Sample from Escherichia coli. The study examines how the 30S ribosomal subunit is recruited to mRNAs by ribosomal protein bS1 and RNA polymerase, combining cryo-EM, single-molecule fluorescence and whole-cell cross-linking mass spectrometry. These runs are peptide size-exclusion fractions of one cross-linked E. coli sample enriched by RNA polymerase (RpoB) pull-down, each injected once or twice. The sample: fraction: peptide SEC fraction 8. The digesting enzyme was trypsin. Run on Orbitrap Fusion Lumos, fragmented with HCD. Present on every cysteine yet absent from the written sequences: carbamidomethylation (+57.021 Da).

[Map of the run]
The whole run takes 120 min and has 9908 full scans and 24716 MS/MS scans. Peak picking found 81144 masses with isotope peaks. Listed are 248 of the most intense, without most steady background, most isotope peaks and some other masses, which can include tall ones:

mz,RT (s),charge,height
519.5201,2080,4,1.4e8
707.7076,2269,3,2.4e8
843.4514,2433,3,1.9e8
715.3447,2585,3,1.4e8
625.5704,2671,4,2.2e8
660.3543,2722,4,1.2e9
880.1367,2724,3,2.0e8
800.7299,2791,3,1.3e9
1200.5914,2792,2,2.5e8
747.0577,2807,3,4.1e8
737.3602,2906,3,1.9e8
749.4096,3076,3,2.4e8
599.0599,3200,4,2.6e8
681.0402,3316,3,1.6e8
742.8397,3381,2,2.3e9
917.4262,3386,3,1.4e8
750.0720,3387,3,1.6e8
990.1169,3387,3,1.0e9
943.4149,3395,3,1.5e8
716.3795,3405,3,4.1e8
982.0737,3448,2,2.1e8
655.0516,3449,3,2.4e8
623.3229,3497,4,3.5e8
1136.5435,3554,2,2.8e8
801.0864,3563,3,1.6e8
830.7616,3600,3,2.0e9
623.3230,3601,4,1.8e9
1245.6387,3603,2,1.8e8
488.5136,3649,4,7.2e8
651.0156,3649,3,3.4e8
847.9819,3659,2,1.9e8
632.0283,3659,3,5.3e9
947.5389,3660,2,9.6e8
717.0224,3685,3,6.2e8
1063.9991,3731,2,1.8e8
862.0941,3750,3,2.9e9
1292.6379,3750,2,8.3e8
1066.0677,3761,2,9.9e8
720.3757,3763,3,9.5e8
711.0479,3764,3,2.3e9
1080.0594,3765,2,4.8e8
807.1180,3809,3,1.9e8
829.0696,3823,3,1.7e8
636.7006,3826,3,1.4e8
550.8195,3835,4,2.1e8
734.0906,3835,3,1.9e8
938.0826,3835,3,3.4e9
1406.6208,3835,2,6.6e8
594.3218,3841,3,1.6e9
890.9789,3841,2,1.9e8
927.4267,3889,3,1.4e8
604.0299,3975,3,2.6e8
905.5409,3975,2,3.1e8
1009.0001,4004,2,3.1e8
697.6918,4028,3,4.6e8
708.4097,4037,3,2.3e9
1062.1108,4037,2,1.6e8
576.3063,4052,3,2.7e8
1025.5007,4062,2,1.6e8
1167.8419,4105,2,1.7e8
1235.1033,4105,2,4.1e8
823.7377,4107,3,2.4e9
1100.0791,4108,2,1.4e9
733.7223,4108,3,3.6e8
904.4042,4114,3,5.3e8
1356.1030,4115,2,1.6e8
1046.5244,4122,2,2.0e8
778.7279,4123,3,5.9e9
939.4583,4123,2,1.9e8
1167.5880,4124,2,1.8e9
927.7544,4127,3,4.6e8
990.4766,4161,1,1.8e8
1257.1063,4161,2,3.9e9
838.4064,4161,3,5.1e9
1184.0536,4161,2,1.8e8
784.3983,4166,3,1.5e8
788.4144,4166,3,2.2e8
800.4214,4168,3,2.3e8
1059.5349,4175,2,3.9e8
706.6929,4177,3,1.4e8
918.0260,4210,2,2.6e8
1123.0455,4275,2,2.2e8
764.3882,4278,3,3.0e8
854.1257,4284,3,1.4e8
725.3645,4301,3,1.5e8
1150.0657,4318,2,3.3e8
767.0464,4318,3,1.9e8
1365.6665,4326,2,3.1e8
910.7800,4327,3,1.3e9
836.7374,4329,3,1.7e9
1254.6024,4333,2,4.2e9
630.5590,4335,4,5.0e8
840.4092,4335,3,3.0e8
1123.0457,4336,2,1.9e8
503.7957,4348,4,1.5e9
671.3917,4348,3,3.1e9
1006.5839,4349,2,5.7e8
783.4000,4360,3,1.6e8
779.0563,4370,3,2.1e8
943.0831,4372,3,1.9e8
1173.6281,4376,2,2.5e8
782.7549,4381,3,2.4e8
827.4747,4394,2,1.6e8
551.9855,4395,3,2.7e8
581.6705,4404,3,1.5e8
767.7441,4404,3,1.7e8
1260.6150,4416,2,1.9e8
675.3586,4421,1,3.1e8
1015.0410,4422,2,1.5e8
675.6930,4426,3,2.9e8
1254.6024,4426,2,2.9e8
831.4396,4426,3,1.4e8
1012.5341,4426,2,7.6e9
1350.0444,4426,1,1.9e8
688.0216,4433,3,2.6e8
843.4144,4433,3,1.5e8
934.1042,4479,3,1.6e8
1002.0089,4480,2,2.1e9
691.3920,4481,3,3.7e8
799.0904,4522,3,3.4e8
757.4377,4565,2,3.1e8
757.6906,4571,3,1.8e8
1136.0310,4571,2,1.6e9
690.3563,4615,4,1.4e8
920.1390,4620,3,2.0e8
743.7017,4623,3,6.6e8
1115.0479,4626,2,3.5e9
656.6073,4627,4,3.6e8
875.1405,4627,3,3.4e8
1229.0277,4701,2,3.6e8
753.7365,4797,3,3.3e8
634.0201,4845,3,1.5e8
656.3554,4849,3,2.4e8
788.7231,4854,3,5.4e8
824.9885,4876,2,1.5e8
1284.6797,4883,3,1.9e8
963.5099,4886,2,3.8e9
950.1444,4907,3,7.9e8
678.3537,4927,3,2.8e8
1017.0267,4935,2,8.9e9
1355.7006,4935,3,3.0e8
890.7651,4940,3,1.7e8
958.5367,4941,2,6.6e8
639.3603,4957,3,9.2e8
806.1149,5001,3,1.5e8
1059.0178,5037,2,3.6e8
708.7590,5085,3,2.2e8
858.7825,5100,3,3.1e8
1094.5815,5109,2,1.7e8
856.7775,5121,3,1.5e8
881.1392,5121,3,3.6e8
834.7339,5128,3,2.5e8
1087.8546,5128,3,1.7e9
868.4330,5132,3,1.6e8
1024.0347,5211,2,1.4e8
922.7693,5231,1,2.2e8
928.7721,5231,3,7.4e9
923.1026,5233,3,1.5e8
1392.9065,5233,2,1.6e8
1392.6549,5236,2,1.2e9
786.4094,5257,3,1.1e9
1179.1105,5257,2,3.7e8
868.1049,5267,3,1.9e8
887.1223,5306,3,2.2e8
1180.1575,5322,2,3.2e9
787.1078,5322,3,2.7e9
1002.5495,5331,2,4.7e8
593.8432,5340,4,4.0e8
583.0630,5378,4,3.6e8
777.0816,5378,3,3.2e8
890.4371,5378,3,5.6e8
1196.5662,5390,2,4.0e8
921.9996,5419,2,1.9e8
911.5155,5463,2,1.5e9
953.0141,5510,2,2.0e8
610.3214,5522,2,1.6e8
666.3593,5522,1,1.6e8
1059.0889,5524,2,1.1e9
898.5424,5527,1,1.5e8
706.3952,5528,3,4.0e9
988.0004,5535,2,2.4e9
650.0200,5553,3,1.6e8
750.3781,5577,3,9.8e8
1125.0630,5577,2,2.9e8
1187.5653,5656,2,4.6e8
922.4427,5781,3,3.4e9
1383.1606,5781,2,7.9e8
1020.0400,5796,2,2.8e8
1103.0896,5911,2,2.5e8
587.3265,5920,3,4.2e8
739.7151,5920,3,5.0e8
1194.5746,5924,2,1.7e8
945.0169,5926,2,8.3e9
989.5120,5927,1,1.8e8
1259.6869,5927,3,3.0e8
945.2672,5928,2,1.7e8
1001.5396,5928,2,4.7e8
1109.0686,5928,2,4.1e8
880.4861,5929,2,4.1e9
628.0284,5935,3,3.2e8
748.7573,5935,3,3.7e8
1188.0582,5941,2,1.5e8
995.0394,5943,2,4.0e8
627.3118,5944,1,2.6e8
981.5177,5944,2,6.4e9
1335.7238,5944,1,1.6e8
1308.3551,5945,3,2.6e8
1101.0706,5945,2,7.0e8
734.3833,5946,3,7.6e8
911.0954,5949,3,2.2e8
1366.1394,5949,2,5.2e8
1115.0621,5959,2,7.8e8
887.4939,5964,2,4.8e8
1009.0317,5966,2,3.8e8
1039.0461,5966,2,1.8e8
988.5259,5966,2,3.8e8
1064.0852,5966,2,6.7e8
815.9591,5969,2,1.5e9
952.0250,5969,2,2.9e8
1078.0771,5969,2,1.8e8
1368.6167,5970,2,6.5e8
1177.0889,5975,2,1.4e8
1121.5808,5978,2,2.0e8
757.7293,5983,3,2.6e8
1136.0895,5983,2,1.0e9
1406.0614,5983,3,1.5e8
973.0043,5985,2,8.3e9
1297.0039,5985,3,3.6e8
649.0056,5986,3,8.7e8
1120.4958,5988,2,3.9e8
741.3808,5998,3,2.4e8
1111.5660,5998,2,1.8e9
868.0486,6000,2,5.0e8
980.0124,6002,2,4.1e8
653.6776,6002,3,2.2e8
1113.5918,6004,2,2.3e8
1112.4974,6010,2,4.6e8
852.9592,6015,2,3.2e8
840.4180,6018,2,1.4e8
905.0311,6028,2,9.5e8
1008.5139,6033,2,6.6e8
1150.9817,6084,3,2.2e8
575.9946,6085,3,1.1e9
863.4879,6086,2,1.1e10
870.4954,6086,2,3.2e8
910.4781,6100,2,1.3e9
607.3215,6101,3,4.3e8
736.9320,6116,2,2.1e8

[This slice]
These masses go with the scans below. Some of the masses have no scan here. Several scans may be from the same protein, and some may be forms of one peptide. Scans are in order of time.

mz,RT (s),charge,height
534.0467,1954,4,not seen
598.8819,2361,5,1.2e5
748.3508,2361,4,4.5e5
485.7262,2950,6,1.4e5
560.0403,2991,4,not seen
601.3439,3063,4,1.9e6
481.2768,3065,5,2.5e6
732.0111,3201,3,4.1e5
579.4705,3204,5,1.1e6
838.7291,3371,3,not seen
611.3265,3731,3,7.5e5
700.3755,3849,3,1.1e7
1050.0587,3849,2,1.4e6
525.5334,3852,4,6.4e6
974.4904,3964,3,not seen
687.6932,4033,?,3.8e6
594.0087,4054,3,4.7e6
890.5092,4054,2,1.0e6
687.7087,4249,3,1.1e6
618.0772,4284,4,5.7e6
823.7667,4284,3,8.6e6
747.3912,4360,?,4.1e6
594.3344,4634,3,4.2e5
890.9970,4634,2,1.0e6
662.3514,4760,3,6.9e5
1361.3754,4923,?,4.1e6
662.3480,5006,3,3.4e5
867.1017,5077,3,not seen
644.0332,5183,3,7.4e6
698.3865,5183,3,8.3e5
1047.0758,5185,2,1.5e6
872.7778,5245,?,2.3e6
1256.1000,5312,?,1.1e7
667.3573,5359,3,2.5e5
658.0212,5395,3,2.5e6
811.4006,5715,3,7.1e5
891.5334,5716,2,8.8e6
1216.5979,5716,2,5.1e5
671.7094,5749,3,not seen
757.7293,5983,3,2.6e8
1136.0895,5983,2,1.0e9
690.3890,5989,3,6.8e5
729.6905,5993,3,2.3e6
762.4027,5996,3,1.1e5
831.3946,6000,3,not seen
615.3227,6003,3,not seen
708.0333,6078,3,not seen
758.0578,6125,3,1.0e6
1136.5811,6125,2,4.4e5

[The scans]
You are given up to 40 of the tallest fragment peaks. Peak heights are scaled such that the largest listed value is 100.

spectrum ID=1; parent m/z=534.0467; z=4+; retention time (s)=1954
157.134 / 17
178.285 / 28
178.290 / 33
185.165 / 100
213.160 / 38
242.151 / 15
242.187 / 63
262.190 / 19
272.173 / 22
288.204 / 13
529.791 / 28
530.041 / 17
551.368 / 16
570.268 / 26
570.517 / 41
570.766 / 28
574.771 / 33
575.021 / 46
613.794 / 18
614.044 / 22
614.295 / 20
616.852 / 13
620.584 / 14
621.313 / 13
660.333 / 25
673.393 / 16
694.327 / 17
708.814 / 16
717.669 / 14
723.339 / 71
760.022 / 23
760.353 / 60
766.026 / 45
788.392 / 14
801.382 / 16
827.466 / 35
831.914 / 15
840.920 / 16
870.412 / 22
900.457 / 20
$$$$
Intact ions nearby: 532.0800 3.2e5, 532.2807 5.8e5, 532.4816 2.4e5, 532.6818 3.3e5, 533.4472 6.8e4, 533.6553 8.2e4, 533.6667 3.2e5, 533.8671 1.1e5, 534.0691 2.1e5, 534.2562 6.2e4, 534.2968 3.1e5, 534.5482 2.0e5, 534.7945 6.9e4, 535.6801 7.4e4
Top candidate: ALRPLPDKFHGLQDQE(me)VR - 20%; ALRPLPDKFHGLQD(me)QEVR - 10%; ALRPLPDKFHGLQDQEVR(me) - 10%; something unlisted - 60%
Matched peaks, taking the likeliest candidate: y5 (660.33); y6 (788.39); b5 (551.37); b11^2 (616.85); b12^2 (673.39); a2 (157.13); precursor-17^4 (529.79); precursor-17^4 isotope (530.04)

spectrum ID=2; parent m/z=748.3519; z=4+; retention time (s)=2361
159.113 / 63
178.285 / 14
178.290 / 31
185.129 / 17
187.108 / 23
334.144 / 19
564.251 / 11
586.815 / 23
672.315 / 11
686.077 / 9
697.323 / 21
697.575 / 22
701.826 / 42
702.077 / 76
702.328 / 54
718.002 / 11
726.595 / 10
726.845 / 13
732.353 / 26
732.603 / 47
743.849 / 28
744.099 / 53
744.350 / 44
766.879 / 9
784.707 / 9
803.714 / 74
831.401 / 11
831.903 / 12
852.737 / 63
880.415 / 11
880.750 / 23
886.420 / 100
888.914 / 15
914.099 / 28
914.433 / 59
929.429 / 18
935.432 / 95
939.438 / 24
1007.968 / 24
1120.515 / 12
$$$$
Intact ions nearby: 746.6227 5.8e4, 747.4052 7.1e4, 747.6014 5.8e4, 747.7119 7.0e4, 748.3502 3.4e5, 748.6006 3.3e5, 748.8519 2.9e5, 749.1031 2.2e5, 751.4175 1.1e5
Top candidate: SVM(ox)TFGISHHTDETGSDAWREDGLVAR - 90%
Matched peaks: y10^2 (586.82); y14^2 (766.88); y15^2 (831.40); y16^2 (888.91); y17^2 (939.44); y18^2 (1007.97); y18^3 (672.32); y19^3 (718.00); y21^3 (784.71); y22^3 (803.71); y23^3 (852.74); y24^3 (886.42); y25^3 (935.43); y25^4 (701.83); y26^4 (726.60); b2 (187.11); b3 (334.14); b5-18 (564.25); a2 (159.11); precursor-64^4 (732.35); precursor-18^4 (743.85); precursor-17^4 (744.10); y25^4 isotope (702.08); y25^4 2nd isotope (702.33); y26^4 isotope (726.85); precursor-64^4 isotope (732.60); precursor-17^4 isotope (744.35); y15^2 isotope (831.90)

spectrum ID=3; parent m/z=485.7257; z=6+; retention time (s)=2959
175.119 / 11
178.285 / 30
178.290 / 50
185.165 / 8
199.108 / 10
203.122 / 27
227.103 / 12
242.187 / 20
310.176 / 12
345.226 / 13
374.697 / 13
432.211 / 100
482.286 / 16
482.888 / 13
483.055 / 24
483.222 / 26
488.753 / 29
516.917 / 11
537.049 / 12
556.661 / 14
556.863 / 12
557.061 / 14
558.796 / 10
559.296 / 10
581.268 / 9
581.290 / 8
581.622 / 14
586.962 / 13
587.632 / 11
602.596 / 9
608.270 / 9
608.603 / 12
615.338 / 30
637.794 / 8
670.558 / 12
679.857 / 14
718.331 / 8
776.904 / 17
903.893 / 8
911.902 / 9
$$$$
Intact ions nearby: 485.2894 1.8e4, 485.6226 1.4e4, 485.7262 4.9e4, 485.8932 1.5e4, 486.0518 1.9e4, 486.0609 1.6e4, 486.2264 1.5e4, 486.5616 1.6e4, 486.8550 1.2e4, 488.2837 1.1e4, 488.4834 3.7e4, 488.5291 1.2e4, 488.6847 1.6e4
Top candidate: MVDFHGWM(ox)MPLHYGSQIDEHHAVR - 40%; MVDFHGWMM(ox)PLHYGSQIDEHHAVR - 35%; M(ox)VDFHGWMMPLHYGSQIDEHHAVR - 15%
Matched peaks, taking the likeliest candidate: y1 (175.12); y3 (345.23); y4 (482.29); y5^2 (310.18); y6^2 (374.70); y7^2 (432.21); y8^2 (488.75); y13^3 (516.92); y15^3 (586.96); b15^3 (602.60); a2 (203.12); precursor-17^6 (482.89); precursor-17^6 isotope (483.06); precursor-17^6 2nd isotope (483.22)

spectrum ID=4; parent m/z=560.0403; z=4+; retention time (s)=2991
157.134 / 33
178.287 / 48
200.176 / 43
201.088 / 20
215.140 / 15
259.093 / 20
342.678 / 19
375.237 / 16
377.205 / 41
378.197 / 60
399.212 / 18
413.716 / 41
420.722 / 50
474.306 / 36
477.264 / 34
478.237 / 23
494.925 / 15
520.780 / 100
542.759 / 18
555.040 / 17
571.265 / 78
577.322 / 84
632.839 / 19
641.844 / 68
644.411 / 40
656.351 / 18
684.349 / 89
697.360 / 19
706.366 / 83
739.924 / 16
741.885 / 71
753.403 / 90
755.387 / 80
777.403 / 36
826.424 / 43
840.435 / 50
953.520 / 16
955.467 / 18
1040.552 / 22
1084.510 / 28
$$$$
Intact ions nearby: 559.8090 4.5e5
Top candidate: HQSFALAAEELSLSPSAVSHR - 99%
Matched peaks: y3 (399.21); y6 (656.35); y7 (753.40); y7^2 (377.21); y8 (840.44); y8^2 (420.72); y9 (953.52); y9^2 (477.26); y10 (1040.55); y10^2 (520.78); y11^2 (577.32); y12^2 (641.84); y13^2 (706.37); y14^2 (741.89); y14^3 (494.93); y15^2 (777.40); b5 (571.27); b6 (684.35); b6^2 (342.68); b7 (755.39); b7^2 (378.20); b8 (826.42); b8^2 (413.72); b9 (955.47); b9^2 (478.24); b10 (1084.51); b10^2 (542.76); y12-18^2 (632.84); y13-18^2 (697.36); AE internal (201.09); EE internal (259.09)

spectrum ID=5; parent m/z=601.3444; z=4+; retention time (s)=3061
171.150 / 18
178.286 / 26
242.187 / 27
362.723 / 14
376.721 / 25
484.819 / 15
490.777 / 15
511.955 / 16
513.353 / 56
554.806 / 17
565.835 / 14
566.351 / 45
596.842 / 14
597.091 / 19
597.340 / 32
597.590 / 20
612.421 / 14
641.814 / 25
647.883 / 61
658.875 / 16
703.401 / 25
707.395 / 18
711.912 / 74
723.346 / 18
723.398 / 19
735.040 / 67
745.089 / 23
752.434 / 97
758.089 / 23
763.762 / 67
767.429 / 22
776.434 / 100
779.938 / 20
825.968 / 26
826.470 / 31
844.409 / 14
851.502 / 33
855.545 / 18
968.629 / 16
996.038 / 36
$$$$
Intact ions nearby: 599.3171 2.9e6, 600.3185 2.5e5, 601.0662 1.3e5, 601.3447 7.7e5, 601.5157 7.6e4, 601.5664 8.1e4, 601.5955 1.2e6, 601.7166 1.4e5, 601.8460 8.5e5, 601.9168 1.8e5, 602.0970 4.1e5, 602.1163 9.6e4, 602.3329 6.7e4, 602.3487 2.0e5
Top candidate: LGIKPDQVEQYYIDKVPLKR - 99%
Matched peaks: y4 (513.35); y5 (612.42); y7 (855.55); y8 (968.63); y8^2 (484.82); y9^2 (566.35); y10^2 (647.88); y11^2 (711.91); y12^2 (776.43); y13^2 (825.97); y16^2 (996.04); y19^3 (763.76); b7 (752.43); b7^2 (376.72); b8 (851.50); b9^2 (490.78); b10^2 (554.81); y11-17^2 (703.40); y12-18^2 (767.43); precursor-18^4 (596.84); precursor-17^4 (597.09); IK internal (242.19); precursor-17^4 isotope (597.34); precursor-17^4 2nd isotope (597.59); y13^2 isotope (826.47)

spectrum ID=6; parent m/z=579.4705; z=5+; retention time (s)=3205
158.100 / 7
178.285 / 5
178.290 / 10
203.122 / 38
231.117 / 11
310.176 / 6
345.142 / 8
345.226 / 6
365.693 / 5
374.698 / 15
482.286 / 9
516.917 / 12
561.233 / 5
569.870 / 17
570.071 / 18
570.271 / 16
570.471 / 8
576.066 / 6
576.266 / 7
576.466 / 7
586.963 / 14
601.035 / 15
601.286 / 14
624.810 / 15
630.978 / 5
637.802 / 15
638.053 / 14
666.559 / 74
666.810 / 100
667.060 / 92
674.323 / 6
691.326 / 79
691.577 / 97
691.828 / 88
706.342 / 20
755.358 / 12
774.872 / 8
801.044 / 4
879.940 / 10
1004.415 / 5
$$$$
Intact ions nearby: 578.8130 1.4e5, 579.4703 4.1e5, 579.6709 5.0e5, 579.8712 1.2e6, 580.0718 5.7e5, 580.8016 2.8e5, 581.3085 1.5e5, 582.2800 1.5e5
Top candidate: MVDFHGWMMPLHYGSQIDEHHAVR - 99%
Matched peaks: y3 (345.23); y4 (482.29); y5^2 (310.18); y6^2 (374.70); y11^2 (624.81); y12^2 (706.34); y13^2 (774.87); y13^3 (516.92); y15^2 (879.94); y15^3 (586.96); y17^3 (674.32); y19^3 (755.36); y20^3 (801.04); b2 (231.12); b8 (1004.42); y6-18^2 (365.69); a2 (203.12); precursor-17^5 (576.07); precursor-17^5 isotope (576.27); precursor-17^5 2nd isotope (576.47)

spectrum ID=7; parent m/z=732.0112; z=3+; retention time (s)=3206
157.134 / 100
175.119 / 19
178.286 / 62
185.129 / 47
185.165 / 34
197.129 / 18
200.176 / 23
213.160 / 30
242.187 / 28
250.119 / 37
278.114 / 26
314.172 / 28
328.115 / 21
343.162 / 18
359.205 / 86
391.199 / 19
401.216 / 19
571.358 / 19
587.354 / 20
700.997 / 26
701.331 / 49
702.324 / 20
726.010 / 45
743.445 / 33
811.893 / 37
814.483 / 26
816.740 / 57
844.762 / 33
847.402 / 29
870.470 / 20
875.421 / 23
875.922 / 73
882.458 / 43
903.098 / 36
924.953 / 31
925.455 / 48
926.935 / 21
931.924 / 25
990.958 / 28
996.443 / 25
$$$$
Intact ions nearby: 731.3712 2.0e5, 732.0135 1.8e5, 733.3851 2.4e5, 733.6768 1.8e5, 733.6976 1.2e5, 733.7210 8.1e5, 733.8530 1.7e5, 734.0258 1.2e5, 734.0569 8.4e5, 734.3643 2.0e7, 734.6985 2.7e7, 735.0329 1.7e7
Top candidate: no peptide assigned

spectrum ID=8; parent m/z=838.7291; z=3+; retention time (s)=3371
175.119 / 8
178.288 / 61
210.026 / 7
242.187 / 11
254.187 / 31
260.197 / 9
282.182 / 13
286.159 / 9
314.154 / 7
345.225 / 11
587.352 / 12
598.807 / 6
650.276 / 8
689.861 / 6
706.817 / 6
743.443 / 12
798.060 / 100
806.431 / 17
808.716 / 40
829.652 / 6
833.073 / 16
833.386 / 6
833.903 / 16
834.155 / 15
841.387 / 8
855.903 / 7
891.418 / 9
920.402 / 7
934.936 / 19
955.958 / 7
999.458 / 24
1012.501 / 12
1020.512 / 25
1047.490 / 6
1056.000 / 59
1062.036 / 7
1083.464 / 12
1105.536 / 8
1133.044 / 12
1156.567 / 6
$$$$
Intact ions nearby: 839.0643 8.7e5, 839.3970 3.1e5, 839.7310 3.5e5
Top candidate: M(ox)DEVIYEEFKGTGNMELHLSR - 60%; something unlisted - 40%
Matched peaks: y1 (175.12); y16^2 (955.96); y17^2 (1012.50); y18^2 (1062.04); y11-18^2 (598.81)

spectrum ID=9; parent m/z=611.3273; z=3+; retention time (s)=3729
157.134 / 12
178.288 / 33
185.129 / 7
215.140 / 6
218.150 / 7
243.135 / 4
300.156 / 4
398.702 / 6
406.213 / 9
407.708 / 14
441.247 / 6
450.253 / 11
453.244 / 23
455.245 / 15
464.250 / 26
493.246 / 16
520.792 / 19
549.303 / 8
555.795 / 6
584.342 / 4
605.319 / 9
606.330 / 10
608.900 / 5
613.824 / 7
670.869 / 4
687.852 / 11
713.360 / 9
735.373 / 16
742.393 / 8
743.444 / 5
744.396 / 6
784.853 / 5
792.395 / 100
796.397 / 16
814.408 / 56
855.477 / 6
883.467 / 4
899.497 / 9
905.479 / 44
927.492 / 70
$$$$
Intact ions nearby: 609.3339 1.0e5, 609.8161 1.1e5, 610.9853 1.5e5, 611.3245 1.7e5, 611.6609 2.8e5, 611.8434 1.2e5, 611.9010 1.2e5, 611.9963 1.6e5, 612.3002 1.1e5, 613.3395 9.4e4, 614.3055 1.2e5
Top candidate: VSRPSADTIIGELSGMAK - 99%
Matched peaks: y2 (218.15); y4 (406.21); y5 (493.25); y6 (606.33); y7 (735.37); y8 (792.40); y9 (905.48); y9^2 (453.24); b7 (713.36); b8 (814.41); b8^2 (407.71); b9 (927.49); b9^2 (464.25); b10^2 (520.79); b11^2 (549.30); b12^2 (613.82); b15^2 (742.39); y14-18^2 (687.85); b8-18 (796.40); b8-18^2 (398.70); b9-18^2 (455.25); a9 (899.50); precursor-18^3 (605.32); TI internal (215.14); EL internal (243.14); IGE internal (300.16)

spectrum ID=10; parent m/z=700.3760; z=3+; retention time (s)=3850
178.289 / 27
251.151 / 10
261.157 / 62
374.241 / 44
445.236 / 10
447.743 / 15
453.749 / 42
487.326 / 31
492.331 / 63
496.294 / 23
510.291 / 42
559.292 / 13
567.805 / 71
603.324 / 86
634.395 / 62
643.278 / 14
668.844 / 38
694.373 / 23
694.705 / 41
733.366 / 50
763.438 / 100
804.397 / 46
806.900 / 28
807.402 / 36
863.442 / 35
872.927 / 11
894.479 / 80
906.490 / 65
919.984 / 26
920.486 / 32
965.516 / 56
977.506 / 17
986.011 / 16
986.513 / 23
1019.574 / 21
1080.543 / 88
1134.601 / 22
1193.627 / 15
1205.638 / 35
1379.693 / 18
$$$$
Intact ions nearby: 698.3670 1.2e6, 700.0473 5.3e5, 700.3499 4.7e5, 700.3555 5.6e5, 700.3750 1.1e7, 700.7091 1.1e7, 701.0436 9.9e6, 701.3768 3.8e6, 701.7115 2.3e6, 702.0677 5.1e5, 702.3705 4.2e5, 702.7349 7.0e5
Top candidate: KIIHPMGEIDAMEFLINK - 99%
Matched peaks: y2 (261.16); y3 (374.24); y4 (487.33); y5 (634.40); y6 (763.44); y7 (894.48); y7^2 (447.74); y8 (965.52); y9 (1080.54); y10 (1193.63); y12 (1379.69); y14^2 (804.40); y15^2 (872.93); y17^2 (986.01); b4 (492.33); b8 (906.49); b8^2 (453.75); b9 (1019.57); b9^2 (510.29); b10 (1134.60); b10^2 (567.81); b11 (1205.64); b11^2 (603.32); b12^2 (668.84); b13^2 (733.37); b14^2 (806.90); b15^2 (863.44); b16^2 (919.98); y17-17^2 (977.51); b8-17^2 (445.24); b10-17^2 (559.29); precursor-18^3 (694.37); precursor-17^3 (694.71); IH internal (251.15); PMGEID internal (643.28); b14^2 isotope (807.40); b16^2 isotope (920.49); y17^2 isotope (986.51)

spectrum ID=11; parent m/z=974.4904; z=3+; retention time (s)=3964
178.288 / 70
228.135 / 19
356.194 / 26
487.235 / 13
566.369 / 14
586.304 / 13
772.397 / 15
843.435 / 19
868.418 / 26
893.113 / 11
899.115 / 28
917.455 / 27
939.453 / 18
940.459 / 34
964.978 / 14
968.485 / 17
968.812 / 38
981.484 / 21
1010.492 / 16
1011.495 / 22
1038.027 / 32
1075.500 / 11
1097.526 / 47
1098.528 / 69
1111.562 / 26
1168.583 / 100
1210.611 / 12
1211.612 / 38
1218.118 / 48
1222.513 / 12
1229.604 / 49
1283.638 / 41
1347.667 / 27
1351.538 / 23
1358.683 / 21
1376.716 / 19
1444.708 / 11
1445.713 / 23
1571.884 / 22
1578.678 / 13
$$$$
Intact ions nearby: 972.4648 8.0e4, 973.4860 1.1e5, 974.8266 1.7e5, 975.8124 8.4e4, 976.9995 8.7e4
Top candidate: LNQMVNFLQSQFNKPSAEEQDAAALK - 90%
Matched peaks: y12 (1229.60); y17^2 (917.46); y18^2 (981.48); y19^2 (1038.03); y20^2 (1111.56); y21^2 (1168.58); y22^2 (1218.12); y23^2 (1283.64); y24^2 (1347.67); b2 (228.14); b3 (356.19); b4 (487.24); b5 (586.30); precursor-18^3 (968.49); precursor-17^3 (968.81)

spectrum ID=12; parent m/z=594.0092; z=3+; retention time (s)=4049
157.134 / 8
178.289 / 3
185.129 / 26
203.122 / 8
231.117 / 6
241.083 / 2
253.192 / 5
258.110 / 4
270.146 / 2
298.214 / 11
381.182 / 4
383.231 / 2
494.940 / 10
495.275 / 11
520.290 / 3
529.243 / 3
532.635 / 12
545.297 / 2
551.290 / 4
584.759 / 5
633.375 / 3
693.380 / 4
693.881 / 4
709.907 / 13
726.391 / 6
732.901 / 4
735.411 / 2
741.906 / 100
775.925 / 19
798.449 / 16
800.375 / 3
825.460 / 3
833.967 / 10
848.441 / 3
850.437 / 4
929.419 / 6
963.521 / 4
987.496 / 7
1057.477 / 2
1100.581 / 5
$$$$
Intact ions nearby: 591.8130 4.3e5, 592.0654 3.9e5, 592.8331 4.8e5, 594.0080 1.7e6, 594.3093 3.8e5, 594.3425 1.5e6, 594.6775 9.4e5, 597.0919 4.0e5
Top candidate: IAIPTTLHVDALGISMK - 90%
Matched peaks: y13^2 (693.38); y14^2 (741.91); y14^3 (494.94); y15^2 (798.45); y15^3 (532.64); y16^2 (833.97); b2 (185.13); b3 (298.21); y14-18^2 (732.90); y16-17^2 (825.46); a2 (157.13); AIPT internal (383.23); y14^3 isotope (495.28); y13^2 isotope (693.88)

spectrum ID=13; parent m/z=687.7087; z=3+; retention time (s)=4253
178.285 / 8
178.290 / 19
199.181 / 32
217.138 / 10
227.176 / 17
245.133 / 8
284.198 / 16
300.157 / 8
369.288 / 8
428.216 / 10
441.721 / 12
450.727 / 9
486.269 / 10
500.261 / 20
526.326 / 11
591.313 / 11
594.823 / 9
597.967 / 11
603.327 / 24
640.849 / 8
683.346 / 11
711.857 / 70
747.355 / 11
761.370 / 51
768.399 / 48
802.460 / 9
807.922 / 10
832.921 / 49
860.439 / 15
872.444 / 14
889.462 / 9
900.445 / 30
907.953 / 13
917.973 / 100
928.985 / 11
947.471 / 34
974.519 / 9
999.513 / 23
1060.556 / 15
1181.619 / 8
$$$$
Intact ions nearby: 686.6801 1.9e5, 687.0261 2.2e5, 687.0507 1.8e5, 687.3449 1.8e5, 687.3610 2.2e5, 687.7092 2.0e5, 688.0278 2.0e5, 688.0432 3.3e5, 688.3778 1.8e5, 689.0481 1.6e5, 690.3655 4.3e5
Top candidate: LLGLEIGADDYVAKPFSPR - 99%
Matched peaks: y5 (603.33); y7 (802.46); y12^2 (683.35); y13^2 (711.86); y14^2 (768.40); y15^2 (832.92); y16^2 (889.46); y17^2 (917.97); y18^2 (974.52); b2 (227.18); b3 (284.20); b5 (526.33); a2 (199.18); GLE internal (300.16)

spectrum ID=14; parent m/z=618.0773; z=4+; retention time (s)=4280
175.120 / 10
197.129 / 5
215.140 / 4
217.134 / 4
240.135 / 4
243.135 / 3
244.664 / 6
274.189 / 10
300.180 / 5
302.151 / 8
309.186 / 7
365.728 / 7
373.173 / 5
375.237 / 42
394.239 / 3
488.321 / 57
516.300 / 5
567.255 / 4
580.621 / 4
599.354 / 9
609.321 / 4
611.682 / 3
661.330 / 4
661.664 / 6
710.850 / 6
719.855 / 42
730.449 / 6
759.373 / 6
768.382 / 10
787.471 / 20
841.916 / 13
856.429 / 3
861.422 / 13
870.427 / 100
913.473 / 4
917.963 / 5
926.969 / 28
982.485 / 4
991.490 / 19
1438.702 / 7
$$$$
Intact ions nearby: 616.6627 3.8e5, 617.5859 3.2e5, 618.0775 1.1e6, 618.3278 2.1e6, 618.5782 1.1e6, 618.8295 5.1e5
Top candidate: EKDLSWITQHAEPFGIEITVR - 99%
Matched peaks: y1 (175.12); y2 (274.19); y3 (375.24); y4 (488.32); y4^2 (244.66); y5^2 (309.19); y6 (730.45); y6^2 (365.73); y7 (787.47); y7^2 (394.24); y9^2 (516.30); b3 (373.17); b6 (759.37); b12 (1438.70); b12^2 (719.86); b13^2 (768.38); b14^2 (841.92); b15^2 (870.43); b15^3 (580.62); b16^2 (926.97); b17^2 (991.49); b17^3 (661.33); y5-18 (599.35); y5-18^2 (300.18); b2-18 (240.14); b12-18^2 (710.85); b15-18^2 (861.42); b16-18^2 (917.96); b17-18^2 (982.49); IT-18 internal (197.13); IT internal (215.14); IE internal (243.14); PFG internal (302.15); b17^3 isotope (661.66)

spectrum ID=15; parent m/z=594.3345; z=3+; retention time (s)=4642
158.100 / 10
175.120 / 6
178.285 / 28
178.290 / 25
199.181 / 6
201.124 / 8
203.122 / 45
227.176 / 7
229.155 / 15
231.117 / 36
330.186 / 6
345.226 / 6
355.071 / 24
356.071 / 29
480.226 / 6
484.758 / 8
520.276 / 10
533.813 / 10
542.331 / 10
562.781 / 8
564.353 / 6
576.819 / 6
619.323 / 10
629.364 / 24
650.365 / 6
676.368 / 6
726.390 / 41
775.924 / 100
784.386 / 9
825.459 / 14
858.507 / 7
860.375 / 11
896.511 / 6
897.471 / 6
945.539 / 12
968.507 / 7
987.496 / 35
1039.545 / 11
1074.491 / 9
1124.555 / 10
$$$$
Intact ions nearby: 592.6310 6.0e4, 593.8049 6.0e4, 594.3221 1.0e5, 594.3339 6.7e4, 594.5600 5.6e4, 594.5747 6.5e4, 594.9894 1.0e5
Top candidate: LLDNAAADLAAISGQKPL - 99%
Matched peaks: y2 (229.16); y5 (542.33); y6 (629.36); b2 (227.18); b8 (784.39); b9 (897.47); b10 (968.51); b11 (1039.55); a2 (199.18)

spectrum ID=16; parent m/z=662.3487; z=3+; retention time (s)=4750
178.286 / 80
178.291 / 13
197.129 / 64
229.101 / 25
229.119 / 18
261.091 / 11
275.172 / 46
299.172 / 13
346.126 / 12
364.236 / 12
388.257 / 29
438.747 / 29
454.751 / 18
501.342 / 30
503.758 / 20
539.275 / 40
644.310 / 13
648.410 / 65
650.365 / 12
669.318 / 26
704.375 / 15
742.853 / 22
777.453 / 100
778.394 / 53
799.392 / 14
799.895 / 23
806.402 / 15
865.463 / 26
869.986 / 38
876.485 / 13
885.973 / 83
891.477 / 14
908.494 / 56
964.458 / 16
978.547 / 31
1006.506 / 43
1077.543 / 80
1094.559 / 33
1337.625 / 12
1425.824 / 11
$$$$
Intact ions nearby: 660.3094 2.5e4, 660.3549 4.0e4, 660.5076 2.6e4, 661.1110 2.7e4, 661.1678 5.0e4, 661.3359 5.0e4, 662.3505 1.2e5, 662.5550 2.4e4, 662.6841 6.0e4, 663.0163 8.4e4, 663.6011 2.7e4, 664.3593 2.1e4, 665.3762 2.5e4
Top candidate: none found

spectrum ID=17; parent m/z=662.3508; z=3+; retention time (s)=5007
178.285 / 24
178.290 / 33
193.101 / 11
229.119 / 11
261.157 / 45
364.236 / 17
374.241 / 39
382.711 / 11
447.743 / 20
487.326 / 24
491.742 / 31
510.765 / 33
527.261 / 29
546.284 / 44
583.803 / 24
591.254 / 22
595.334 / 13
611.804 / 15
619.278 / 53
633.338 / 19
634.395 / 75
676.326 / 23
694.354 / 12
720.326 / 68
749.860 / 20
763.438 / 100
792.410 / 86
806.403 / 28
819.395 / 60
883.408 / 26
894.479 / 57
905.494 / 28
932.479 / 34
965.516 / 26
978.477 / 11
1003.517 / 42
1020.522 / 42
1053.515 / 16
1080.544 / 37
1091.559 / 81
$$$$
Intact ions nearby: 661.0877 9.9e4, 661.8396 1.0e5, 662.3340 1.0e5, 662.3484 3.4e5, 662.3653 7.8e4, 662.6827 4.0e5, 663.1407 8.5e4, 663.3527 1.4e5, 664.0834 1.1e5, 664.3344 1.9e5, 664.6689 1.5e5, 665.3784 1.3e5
Relative to scan 10, this peptide measures about 114.08 Da lighter. Shared peaks include that scan's y3, y4, y5, y6, y7, y7^2, y8 and y9. Moved by the same mass, divided by the ion's charge: scan 10's b8 to 792.41 (b7 here), b9 to 905.49 (b8 here), b10 to 1020.52 (b9 here), b10^2 to 510.77 (b9^2 here), b11 to 1091.56 (b10 here).
Top candidate: IIHPMGE(me)IDAMEFLINK - 85%; something unlisted - 15%
Matched peaks: y2 (261.16); y3 (374.24); y4 (487.33); y5 (634.40); y6 (763.44); y7 (894.48); y7^2 (447.74); y8 (965.52); y9 (1080.54); b3 (364.24); b7 (792.41); b8 (905.49); b9 (1020.52); b9^2 (510.77); b10 (1091.56); b10^2 (546.28); b11^2 (611.80); b12^2 (676.33); b13^2 (749.86); b14^2 (806.40); ID internal (229.12)

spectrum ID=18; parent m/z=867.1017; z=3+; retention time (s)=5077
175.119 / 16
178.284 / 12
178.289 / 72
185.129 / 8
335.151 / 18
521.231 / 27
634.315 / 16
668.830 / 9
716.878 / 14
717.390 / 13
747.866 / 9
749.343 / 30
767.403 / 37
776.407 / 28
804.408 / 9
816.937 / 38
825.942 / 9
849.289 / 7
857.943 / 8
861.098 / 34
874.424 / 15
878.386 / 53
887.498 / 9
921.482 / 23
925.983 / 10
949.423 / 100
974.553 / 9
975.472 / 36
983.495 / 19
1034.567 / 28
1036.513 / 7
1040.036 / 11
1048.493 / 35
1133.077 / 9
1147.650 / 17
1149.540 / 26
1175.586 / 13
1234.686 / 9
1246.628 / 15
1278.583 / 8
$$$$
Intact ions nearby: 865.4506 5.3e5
Top candidate: LASQDLHGVILSSETVAEDIWCR - 99%
Matched peaks: y1 (175.12); y2 (335.15); y3 (521.23); y4 (634.32); y5 (749.34); y6 (878.39); y7 (949.42); y8 (1048.49); y9 (1149.54); y10 (1278.58); b2 (185.13); b9 (921.48); b10 (1034.57); b11 (1147.65); b12 (1234.69); b15^2 (776.41); b16^2 (825.94); b18^2 (925.98); b19^2 (983.50); b20^2 (1040.04); b21^2 (1133.08); b8-18 (804.41); b14-18^2 (716.88); b15-18^2 (767.40); b16-18^2 (816.94); precursor-18^3 (861.10)
Looks chimeric with: EGVQIQNENQTLASITFQNYFR, charge 3, m/z 867.43; its peaks: y6 (874.42); y7 (975.47); y9 (1175.59); y10 (1246.63)

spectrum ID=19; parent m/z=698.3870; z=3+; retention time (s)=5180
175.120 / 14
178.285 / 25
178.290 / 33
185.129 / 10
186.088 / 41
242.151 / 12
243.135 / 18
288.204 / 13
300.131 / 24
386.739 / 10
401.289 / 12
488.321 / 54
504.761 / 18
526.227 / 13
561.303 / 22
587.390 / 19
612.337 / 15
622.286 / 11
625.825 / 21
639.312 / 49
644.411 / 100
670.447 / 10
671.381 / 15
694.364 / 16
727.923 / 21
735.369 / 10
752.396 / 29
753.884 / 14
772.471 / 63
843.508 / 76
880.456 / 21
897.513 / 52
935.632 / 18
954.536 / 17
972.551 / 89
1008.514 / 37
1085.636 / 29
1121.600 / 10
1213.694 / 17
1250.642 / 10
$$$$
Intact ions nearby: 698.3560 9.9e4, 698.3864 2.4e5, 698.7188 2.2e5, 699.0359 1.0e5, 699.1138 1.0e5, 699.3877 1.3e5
Top candidate: NANPEILQQLEAQGVSILR - 99%
Matched peaks: y1 (175.12); y2 (288.20); y3 (401.29); y4 (488.32); y5 (587.39); y6 (644.41); y7 (772.47); y7^2 (386.74); y8 (843.51); y9 (972.55); y10 (1085.64); y11 (1213.69); y12^2 (671.38); y13^2 (727.92); y16^2 (897.51); y17^2 (954.54); b2 (186.09); b3 (300.13); b5 (526.23); b6 (639.31); b7 (752.40); b8 (880.46); b9 (1008.51); b10 (1121.60); b11 (1250.64); b6-17 (622.29); b7-17 (735.37); LQ internal (242.15); EI internal (243.14)

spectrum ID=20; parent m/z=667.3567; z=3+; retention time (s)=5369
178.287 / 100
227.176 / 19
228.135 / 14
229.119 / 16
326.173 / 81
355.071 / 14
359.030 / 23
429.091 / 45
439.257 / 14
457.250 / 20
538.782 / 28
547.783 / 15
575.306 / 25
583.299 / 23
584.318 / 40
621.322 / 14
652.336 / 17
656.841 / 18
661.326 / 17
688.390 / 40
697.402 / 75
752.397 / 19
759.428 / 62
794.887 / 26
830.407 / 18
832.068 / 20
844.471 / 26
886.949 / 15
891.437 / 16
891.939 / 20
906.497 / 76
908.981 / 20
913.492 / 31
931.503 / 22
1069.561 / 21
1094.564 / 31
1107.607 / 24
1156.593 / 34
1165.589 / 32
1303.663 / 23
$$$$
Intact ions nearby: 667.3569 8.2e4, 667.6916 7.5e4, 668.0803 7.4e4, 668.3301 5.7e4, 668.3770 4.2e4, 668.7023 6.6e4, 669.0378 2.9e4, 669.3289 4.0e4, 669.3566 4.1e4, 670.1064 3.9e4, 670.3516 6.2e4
Top candidate: RAGADLIFSYFALDLAEK - 99%
Matched peaks: y5 (575.31); y6 (688.39); y7 (759.43); y8 (906.50); y9 (1069.56); y10 (1156.59); y11 (1303.66); y11^2 (652.34); b6 (584.32); b7 (697.40); b8 (844.47); b9 (931.50); b10 (1094.56); b10^2 (547.78); b11^2 (621.32); b12^2 (656.84); b9-18 (913.49); b9-18^2 (457.25); b10-18^2 (538.78); LI internal (227.18); DL internal (229.12)

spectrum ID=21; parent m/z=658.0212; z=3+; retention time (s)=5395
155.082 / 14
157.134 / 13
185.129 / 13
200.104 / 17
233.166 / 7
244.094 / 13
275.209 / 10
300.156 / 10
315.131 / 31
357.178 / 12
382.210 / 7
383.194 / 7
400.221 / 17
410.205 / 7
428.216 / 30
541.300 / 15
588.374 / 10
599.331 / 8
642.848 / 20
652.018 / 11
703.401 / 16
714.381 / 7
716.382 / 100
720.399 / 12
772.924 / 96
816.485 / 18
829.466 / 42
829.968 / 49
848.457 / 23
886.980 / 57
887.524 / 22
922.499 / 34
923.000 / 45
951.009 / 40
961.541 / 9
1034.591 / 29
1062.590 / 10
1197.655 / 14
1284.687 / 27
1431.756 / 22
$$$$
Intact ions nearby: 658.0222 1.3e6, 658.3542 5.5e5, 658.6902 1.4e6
Top candidate: AGADLIFSYFALDLAEKK - 99%
Matched peaks: y2 (275.21); y5 (588.37); y6 (703.40); y7 (816.49); y8 (887.52); y9 (1034.59); y10 (1197.66); y10^2 (599.33); y11 (1284.69); y11^2 (642.85); y12 (1431.76); y12^2 (716.38); y13^2 (772.92); y14^2 (829.47); y15^2 (886.98); y16^2 (922.50); y17^2 (951.01); b3 (200.10); b4 (315.13); b5 (428.22); b6 (541.30); b5-18 (410.21); a5 (400.22); precursor-18^3 (652.02); AL-28 internal (157.13); AL internal (185.13); GAD internal (244.09); ADL internal (300.16); GADL internal (357.18); y14^2 isotope (829.97); y16^2 isotope (923.00)

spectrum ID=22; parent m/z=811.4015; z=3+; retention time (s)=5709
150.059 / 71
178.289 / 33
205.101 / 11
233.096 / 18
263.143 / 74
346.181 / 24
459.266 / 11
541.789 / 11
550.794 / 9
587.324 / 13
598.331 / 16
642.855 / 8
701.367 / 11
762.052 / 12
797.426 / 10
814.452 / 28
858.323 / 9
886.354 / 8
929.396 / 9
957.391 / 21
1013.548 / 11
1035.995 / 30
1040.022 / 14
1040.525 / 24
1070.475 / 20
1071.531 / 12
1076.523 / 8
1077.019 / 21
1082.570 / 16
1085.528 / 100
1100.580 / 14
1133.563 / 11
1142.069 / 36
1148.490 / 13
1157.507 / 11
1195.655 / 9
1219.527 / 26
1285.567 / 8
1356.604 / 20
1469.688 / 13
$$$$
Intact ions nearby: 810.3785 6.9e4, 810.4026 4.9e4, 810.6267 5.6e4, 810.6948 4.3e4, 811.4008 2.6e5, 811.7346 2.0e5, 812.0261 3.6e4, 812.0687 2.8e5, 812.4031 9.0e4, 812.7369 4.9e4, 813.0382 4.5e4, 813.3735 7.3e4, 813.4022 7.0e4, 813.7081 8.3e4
Top candidate: TMLLQNIAQSIAYNHPDCVLM - 99%
Matched peaks: y1 (150.06); y2 (263.14); y9 (1148.49); y10 (1219.53); b2 (233.10); b3 (346.18); b4 (459.27); b5 (587.32); b6 (701.37); b7 (814.45); b9 (1013.55); b10 (1100.58); b18^2 (1036.00); b19^2 (1085.53); b20^2 (1142.07); b7-17 (797.43); b10-18 (1082.57); b11-18 (1195.66); b19-18^2 (1076.52); b19-17^2 (1077.02); b20-17^2 (1133.56); a2 (205.10)

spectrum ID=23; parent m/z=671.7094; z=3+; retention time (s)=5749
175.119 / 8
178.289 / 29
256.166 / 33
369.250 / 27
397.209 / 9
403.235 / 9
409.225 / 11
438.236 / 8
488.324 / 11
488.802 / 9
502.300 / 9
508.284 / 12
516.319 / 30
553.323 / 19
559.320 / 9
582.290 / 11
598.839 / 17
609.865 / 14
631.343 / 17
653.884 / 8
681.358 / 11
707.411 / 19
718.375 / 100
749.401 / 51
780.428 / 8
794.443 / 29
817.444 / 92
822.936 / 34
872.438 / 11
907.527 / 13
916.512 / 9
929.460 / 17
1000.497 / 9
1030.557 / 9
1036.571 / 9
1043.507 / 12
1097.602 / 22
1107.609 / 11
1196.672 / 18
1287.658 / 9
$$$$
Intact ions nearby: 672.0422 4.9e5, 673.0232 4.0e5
Top candidate: AALLFPLADANVVSEDVLR - 99%
Matched peaks: y1 (175.12); y4 (502.30); y5 (631.34); y6 (718.38); y7 (817.44); y7^2 (409.23); y8 (916.51); y9 (1030.56); y12 (1287.66); y14^2 (749.40); y15^2 (822.94); b3 (256.17); b4 (369.25); b5 (516.32); b11 (1097.60); b12 (1196.67); a5 (488.32); PLAD internal (397.21); PLADAN internal (582.29)
Looks chimeric with: RPKEPAILAEISGIVSFGK, charge 3, m/z 671.39; its peaks: y4 (438.24); y7 (707.41); y8 (794.44); y9 (907.53); y10 (1036.57); y11 (1107.61)

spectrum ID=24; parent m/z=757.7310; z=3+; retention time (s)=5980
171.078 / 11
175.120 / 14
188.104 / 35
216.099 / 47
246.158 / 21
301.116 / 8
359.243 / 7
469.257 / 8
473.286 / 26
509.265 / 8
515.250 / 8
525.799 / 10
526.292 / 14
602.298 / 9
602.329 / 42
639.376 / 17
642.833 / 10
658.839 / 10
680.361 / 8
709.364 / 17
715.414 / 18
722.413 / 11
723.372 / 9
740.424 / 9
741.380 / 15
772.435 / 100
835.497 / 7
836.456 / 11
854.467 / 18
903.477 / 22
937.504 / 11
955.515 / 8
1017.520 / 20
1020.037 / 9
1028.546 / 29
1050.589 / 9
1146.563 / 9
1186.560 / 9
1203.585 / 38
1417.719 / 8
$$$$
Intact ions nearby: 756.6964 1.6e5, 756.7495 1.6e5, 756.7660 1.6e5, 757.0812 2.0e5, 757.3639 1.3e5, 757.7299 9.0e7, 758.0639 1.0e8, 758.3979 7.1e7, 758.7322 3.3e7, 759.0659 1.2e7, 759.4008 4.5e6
Top candidate: NTPVSELITLGENMGLENLAR - 99%
Matched peaks: y1 (175.12); y2 (246.16); y3 (359.24); y4 (473.29); y5 (602.33); y6 (715.41); y7 (772.44); y8 (903.48); y9 (1017.52); y9^2 (509.27); y10 (1146.56); y11 (1203.59); y11^2 (602.30); y12^2 (658.84); y13 (1417.72); y13^2 (709.36); y19^2 (1028.55); b2 (216.10); b7 (741.38); b8 (854.47); b9 (955.52); y11-17 (1186.56); y19-17^2 (1020.04); b7-18 (723.37); b8-18 (836.46); b9-18 (937.50); b10-18 (1050.59); a2 (188.10); GEN internal (301.12); PVSEL internal (526.29); PVSELI internal (639.38)

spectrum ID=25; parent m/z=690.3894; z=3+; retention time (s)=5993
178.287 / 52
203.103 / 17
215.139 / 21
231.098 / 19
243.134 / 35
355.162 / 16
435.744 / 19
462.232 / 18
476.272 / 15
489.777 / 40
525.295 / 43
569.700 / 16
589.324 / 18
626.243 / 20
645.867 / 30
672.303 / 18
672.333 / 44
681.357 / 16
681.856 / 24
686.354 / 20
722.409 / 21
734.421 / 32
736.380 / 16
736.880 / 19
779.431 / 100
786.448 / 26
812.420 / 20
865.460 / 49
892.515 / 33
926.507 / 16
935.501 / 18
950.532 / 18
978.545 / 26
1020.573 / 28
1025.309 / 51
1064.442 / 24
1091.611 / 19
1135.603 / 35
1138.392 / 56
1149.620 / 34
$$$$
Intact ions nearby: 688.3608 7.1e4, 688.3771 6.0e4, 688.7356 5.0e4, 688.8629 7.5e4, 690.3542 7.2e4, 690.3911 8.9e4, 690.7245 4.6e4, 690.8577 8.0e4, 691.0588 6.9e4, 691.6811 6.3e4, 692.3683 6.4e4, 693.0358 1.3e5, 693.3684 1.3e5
Top candidate: HQILLEMLAQLGFVTVEK - 90%
Matched peaks: y4 (476.27); y6 (722.41); y7 (779.43); y8 (892.52); y9 (1020.57); y10 (1091.61); b6 (734.42); b7 (865.46); b8 (978.55); b8^2 (489.78); b9^2 (525.30); b10^2 (589.32); b11^2 (645.87)

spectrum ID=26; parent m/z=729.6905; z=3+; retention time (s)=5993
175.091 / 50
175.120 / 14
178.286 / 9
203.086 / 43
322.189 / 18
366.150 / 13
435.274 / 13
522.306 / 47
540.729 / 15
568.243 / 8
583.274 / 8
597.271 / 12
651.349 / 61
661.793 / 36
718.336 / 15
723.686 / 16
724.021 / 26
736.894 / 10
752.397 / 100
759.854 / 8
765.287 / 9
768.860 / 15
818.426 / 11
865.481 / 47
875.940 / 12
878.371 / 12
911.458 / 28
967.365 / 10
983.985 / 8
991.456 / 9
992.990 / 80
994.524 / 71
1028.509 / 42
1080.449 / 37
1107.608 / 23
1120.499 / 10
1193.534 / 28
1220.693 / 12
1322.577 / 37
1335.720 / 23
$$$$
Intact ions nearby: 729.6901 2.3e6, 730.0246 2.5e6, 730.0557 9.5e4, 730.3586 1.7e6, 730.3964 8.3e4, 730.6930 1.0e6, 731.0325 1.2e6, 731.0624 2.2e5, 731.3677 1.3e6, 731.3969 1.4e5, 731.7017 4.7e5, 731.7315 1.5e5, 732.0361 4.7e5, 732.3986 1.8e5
Top candidate: MAYADYHDLIELTESLFR - 99%
Matched peaks: y1 (175.12); y2 (322.19); y3 (435.27); y4 (522.31); y5 (651.35); y6 (752.40); y7 (865.48); y8 (994.52); y9 (1107.61); y10 (1220.69); y11 (1335.72); y12^2 (736.89); y13^2 (818.43); y14^2 (875.94); y15^2 (911.46); y16^2 (992.99); y17^2 (1028.51); b2 (203.09); b3 (366.15); b8 (967.37); b9 (1080.45); b9^2 (540.73); b10 (1193.53); b10^2 (597.27); b11 (1322.58); b11^2 (661.79); b12^2 (718.34); b13^2 (768.86); y16-18^2 (983.99); b13-18^2 (759.85); a2 (175.09); precursor-18^3 (723.69); precursor-18^3 isotope (724.02)

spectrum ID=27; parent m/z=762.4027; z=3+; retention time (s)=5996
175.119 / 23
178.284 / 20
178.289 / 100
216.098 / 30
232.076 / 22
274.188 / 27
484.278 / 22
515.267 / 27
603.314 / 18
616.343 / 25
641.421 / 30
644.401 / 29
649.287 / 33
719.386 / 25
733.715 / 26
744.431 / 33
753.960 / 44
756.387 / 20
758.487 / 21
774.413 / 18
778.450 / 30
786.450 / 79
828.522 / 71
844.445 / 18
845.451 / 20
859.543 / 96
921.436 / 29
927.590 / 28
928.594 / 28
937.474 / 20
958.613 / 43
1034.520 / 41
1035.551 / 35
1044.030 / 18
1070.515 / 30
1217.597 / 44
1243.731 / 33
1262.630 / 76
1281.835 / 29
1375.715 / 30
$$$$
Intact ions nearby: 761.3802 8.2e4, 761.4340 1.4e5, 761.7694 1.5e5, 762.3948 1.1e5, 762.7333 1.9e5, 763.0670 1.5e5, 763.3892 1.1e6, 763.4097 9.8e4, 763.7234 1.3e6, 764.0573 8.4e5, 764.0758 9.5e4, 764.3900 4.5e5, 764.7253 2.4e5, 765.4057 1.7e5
Top candidate: NTPVSELITLGENMGLE(me)NLAR - 35%; something unlisted - 65%
Matched peaks: y1 (175.12); y5 (616.34); y7 (786.45); y11 (1217.60); y19^2 (1035.55); b2 (216.10)

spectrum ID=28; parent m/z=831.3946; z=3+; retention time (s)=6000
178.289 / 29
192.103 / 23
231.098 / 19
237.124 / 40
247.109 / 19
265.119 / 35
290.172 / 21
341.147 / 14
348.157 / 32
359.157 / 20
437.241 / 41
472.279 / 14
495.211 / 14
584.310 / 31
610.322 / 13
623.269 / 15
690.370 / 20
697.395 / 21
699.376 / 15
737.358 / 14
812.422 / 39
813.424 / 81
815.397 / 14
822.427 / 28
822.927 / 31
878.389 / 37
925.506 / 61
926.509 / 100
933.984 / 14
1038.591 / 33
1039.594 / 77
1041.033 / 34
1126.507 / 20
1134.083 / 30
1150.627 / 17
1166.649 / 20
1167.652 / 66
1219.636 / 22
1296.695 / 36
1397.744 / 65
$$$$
Top candidate: DPQLAAWIEENVTFPCTMVDR - 60%; something unlisted - 40%
Matched peaks: y7 (878.39); y9 (1126.51); b3 (341.15)

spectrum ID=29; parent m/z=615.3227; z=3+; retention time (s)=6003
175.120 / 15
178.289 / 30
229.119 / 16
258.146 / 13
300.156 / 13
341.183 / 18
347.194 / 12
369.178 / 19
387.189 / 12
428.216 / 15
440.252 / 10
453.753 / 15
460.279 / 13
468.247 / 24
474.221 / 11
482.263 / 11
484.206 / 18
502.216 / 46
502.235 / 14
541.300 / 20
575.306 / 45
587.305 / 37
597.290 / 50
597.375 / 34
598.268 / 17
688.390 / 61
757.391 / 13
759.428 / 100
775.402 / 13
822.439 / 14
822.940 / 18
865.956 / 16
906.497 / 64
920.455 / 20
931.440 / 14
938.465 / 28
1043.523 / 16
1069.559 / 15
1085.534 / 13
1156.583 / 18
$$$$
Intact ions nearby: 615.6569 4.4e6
Against scan 21, this peptide measures about 128.10 Da lighter. Shared peaks include that scan's b5 and b6. Shifted by that mass: scan 21's y5 to 460.28 (y4 here), y6 to 575.31 (y5 here), y7 to 688.39 (y6 here), y8 to 759.43 (y7 here), y9 to 906.50 (y8 here).
Top candidate: AGADLIFSYFALDLAEK - 99%
Matched peaks: y3 (347.19); y4 (460.28); y5 (575.31); y6 (688.39); y7 (759.43); y8 (906.50); y8^2 (453.75); y9 (1069.56); y14^2 (822.94); b5 (428.22); b6 (541.30); b8 (775.40); b9 (938.47); b10 (1085.53); b11 (1156.58); y2-18 (258.15); b8-18 (757.39); b9-18 (920.46); DL internal (229.12); ADL internal (300.16)

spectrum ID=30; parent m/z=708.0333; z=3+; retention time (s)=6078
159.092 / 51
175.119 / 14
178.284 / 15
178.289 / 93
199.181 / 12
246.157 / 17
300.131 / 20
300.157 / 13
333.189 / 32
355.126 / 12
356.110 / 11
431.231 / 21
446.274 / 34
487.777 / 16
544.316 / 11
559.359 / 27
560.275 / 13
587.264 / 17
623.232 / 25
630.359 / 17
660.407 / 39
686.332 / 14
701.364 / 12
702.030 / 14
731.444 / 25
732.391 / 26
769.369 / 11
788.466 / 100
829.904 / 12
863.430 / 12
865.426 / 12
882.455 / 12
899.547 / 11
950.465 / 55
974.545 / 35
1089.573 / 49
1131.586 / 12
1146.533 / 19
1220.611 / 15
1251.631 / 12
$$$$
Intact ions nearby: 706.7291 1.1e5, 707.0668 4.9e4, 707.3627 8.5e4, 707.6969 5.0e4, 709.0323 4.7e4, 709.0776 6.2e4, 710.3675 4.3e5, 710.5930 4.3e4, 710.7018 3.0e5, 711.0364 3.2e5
Top candidate: GVEMVEILSTLSMDIDTLR - 90%
Matched peaks: y1 (175.12); y6 (732.39); y7 (863.43); y8 (950.47); y11 (1251.63); precursor-18^3 (702.03)
Looks chimeric with: NNAGMVVTLMDWGATLLSAR, charge 3, m/z 707.36; its peaks: y2 (246.16); b3 (300.13); y3 (333.19); y4 (446.27); y5 (559.36); b6 (587.26); y6 (660.41); b7 (686.33); y7 (731.44); y8 (788.47); y9 (974.55); y10 (1089.57); b11 (1146.53); y11 (1220.61)

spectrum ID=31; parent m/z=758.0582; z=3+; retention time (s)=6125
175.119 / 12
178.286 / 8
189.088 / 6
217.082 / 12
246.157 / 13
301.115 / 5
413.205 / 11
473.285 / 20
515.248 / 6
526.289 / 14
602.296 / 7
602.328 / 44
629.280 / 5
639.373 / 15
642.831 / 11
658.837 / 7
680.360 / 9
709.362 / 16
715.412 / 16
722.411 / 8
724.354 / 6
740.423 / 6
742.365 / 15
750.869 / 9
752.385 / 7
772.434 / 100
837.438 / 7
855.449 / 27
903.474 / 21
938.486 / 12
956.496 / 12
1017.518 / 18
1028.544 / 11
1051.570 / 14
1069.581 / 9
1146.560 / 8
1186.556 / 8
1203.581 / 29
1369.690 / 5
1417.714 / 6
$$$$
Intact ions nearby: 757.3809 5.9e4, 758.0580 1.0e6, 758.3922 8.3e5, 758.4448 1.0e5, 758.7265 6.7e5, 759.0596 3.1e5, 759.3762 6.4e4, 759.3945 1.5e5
Compared with scan 24, the neutral mass is about 0.98 Da heavier. The peaks in common include scan 24's y9, y10, y11, y11^2, y12^2, y13, y13^2 and y19^2. Shifted by that mass: that scan's b2 to 217.08, b7 to 742.37, b8 to 855.45, b9 to 956.50.
Top candidate: N(deam)TPVSELITLGENMGLENLAR - 99%
Matched peaks: y1 (175.12); y2 (246.16); y4 (473.29); y5 (602.33); y6 (715.41); y7 (772.43); y8 (903.47); y9 (1017.52); y10 (1146.56); y11 (1203.58); y11^2 (602.30); y12^2 (658.84); y13 (1417.71); y13^2 (709.36); y19^2 (1028.54); b2 (217.08); b4 (413.21); b6 (629.28); b7 (742.37); b8 (855.45); b9 (956.50); b10 (1069.58); b13 (1369.69); y11-17 (1186.56); b7-18 (724.35); b8-18 (837.44); b9-18 (938.49); b10-18 (1051.57); a2 (189.09); precursor-17^3 (752.39); GEN internal (301.12); PVSEL internal (526.29); PVSELI internal (639.37)

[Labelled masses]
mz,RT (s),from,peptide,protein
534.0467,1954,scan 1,ALRPLPDKFHGLQDQE(me)VR (only a guess),"lysU, if the peptide is right"
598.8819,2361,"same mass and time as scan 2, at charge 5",SVM(ox)TFGISHHTDETGSDAWREDGLVAR,hemB
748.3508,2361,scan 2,SVM(ox)TFGISHHTDETGSDAWREDGLVAR,hemB
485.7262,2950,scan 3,MVDFHGWM(ox)MPLHYGSQIDEHHAVR (site uncertain),gcvT
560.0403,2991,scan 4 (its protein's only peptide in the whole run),HQSFALAAEELSLSPSAVSHR,dsdC (rests on one peptide)
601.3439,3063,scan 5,LGIKPDQVEQYYIDKVPLKR,srlD
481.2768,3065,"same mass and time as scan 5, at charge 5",LGIKPDQVEQYYIDKVPLKR,srlD
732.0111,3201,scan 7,unknown,-
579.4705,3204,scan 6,MVDFHGWMMPLHYGSQIDEHHAVR,gcvT
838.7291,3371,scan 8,M(ox)DEVIYEEFKGTGNMELHLSR (uncertain),"rho, if the peptide is right"
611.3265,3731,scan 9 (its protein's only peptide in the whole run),VSRPSADTIIGELSGMAK,nanR (rests on one peptide)
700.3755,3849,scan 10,KIIHPMGEIDAMEFLINK,rho
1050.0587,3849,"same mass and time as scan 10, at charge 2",KIIHPMGEIDAMEFLINK,rho
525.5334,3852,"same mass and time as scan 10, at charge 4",KIIHPMGEIDAMEFLINK,rho
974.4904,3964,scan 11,LNQMVNFLQSQFNKPSAEEQDAAALK,relA
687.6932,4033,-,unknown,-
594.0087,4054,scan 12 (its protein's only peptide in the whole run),IAIPTTLHVDALGISMK,Integrase encoded by prophage CP-933K partial (Q8X3X5) (rests on one peptide)
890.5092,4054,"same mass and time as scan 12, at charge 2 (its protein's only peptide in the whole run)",IAIPTTLHVDALGISMK,Integrase encoded by prophage CP-933K partial (Q8X3X5) (rests on one peptide)
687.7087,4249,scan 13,LLGLEIGADDYVAKPFSPR,creB
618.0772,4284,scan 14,EKDLSWITQHAEPFGIEITVR,gcvT
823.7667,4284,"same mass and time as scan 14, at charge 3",EKDLSWITQHAEPFGIEITVR,gcvT
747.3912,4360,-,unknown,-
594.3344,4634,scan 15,LLDNAAADLAAISGQKPL,rplE
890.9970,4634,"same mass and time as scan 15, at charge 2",LLDNAAADLAAISGQKPL,rplE
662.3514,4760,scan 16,unknown,-
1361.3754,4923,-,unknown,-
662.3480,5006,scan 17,IIHPMGE(me)IDAMEFLINK,rho
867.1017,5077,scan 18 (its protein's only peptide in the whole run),LASQDLHGVILSSETVAEDIWCR,abpA (rests on one peptide)
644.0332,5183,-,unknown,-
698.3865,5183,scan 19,NANPEILQQLEAQGVSILR,ulaR
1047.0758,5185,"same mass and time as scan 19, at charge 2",NANPEILQQLEAQGVSILR,ulaR
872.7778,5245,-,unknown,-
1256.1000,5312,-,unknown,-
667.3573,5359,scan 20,RAGADLIFSYFALDLAEK,hemB
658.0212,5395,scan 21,AGADLIFSYFALDLAEKK,hemB
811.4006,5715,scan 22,TMLLQNIAQSIAYNHPDCVLM,rho
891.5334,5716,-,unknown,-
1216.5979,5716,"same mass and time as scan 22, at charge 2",TMLLQNIAQSIAYNHPDCVLM,rho
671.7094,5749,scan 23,AALLFPLADANVVSEDVLR,relA
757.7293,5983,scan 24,NTPVSELITLGENMGLENLAR,rho
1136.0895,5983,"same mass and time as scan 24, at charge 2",NTPVSELITLGENMGLENLAR,rho
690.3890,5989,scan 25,HQILLEMLAQLGFVTVEK,ulaR
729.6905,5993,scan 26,MAYADYHDLIELTESLFR,lysU
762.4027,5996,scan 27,NTPVSELITLGENMGLE(me)NLAR (only a guess),"rho, if the peptide is right"
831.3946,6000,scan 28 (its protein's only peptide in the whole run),DPQLAAWIEENVTFPCTMVDR (uncertain),"uxuB, if the peptide is right (rests on one peptide)"
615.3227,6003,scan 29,AGADLIFSYFALDLAEK,hemB
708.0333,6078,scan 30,GVEMVEILSTLSMDIDTLR,relA
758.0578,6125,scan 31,N(deam)TPVSELITLGENMGLENLAR,rho
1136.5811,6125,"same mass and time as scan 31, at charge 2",N(deam)TPVSELITLGENMGLENLAR,rho

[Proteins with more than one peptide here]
- Scans 2, 20, 21 and 29: 4 peptides of Delta-aminolevulinic acid dehydratase (hemB, P0ACB2). These scans cover residues 75-101 and 303-321 of its 324 residues.
- Scans 3, 6 and 14: 2 peptides of Aminomethyltransferase (gcvT, P27248). These scans cover residues 18-41 and 119-139 of its 364 residues.
- Scans 10, 17, 22, 24 and 31: 4 peptides of Transcription termination factor Rho (rho, P0AG32). These scans cover residues 8-28, 185-205 and 385-402 of its 419 residues. Scans 8 and 27 may belong here too.
- Scans 11, 23 and 30: 3 peptides of GTP pyrophosphokinase (relA, P0AG22). These scans cover residues 59-96 and 553-578 of its 744 residues.
- Scans 19 and 25: 2 peptides of HTH-type transcriptional regulator UlaR (ulaR, P0A9W2). These scans cover residues 7-24 and 232-250 of its 251 residues.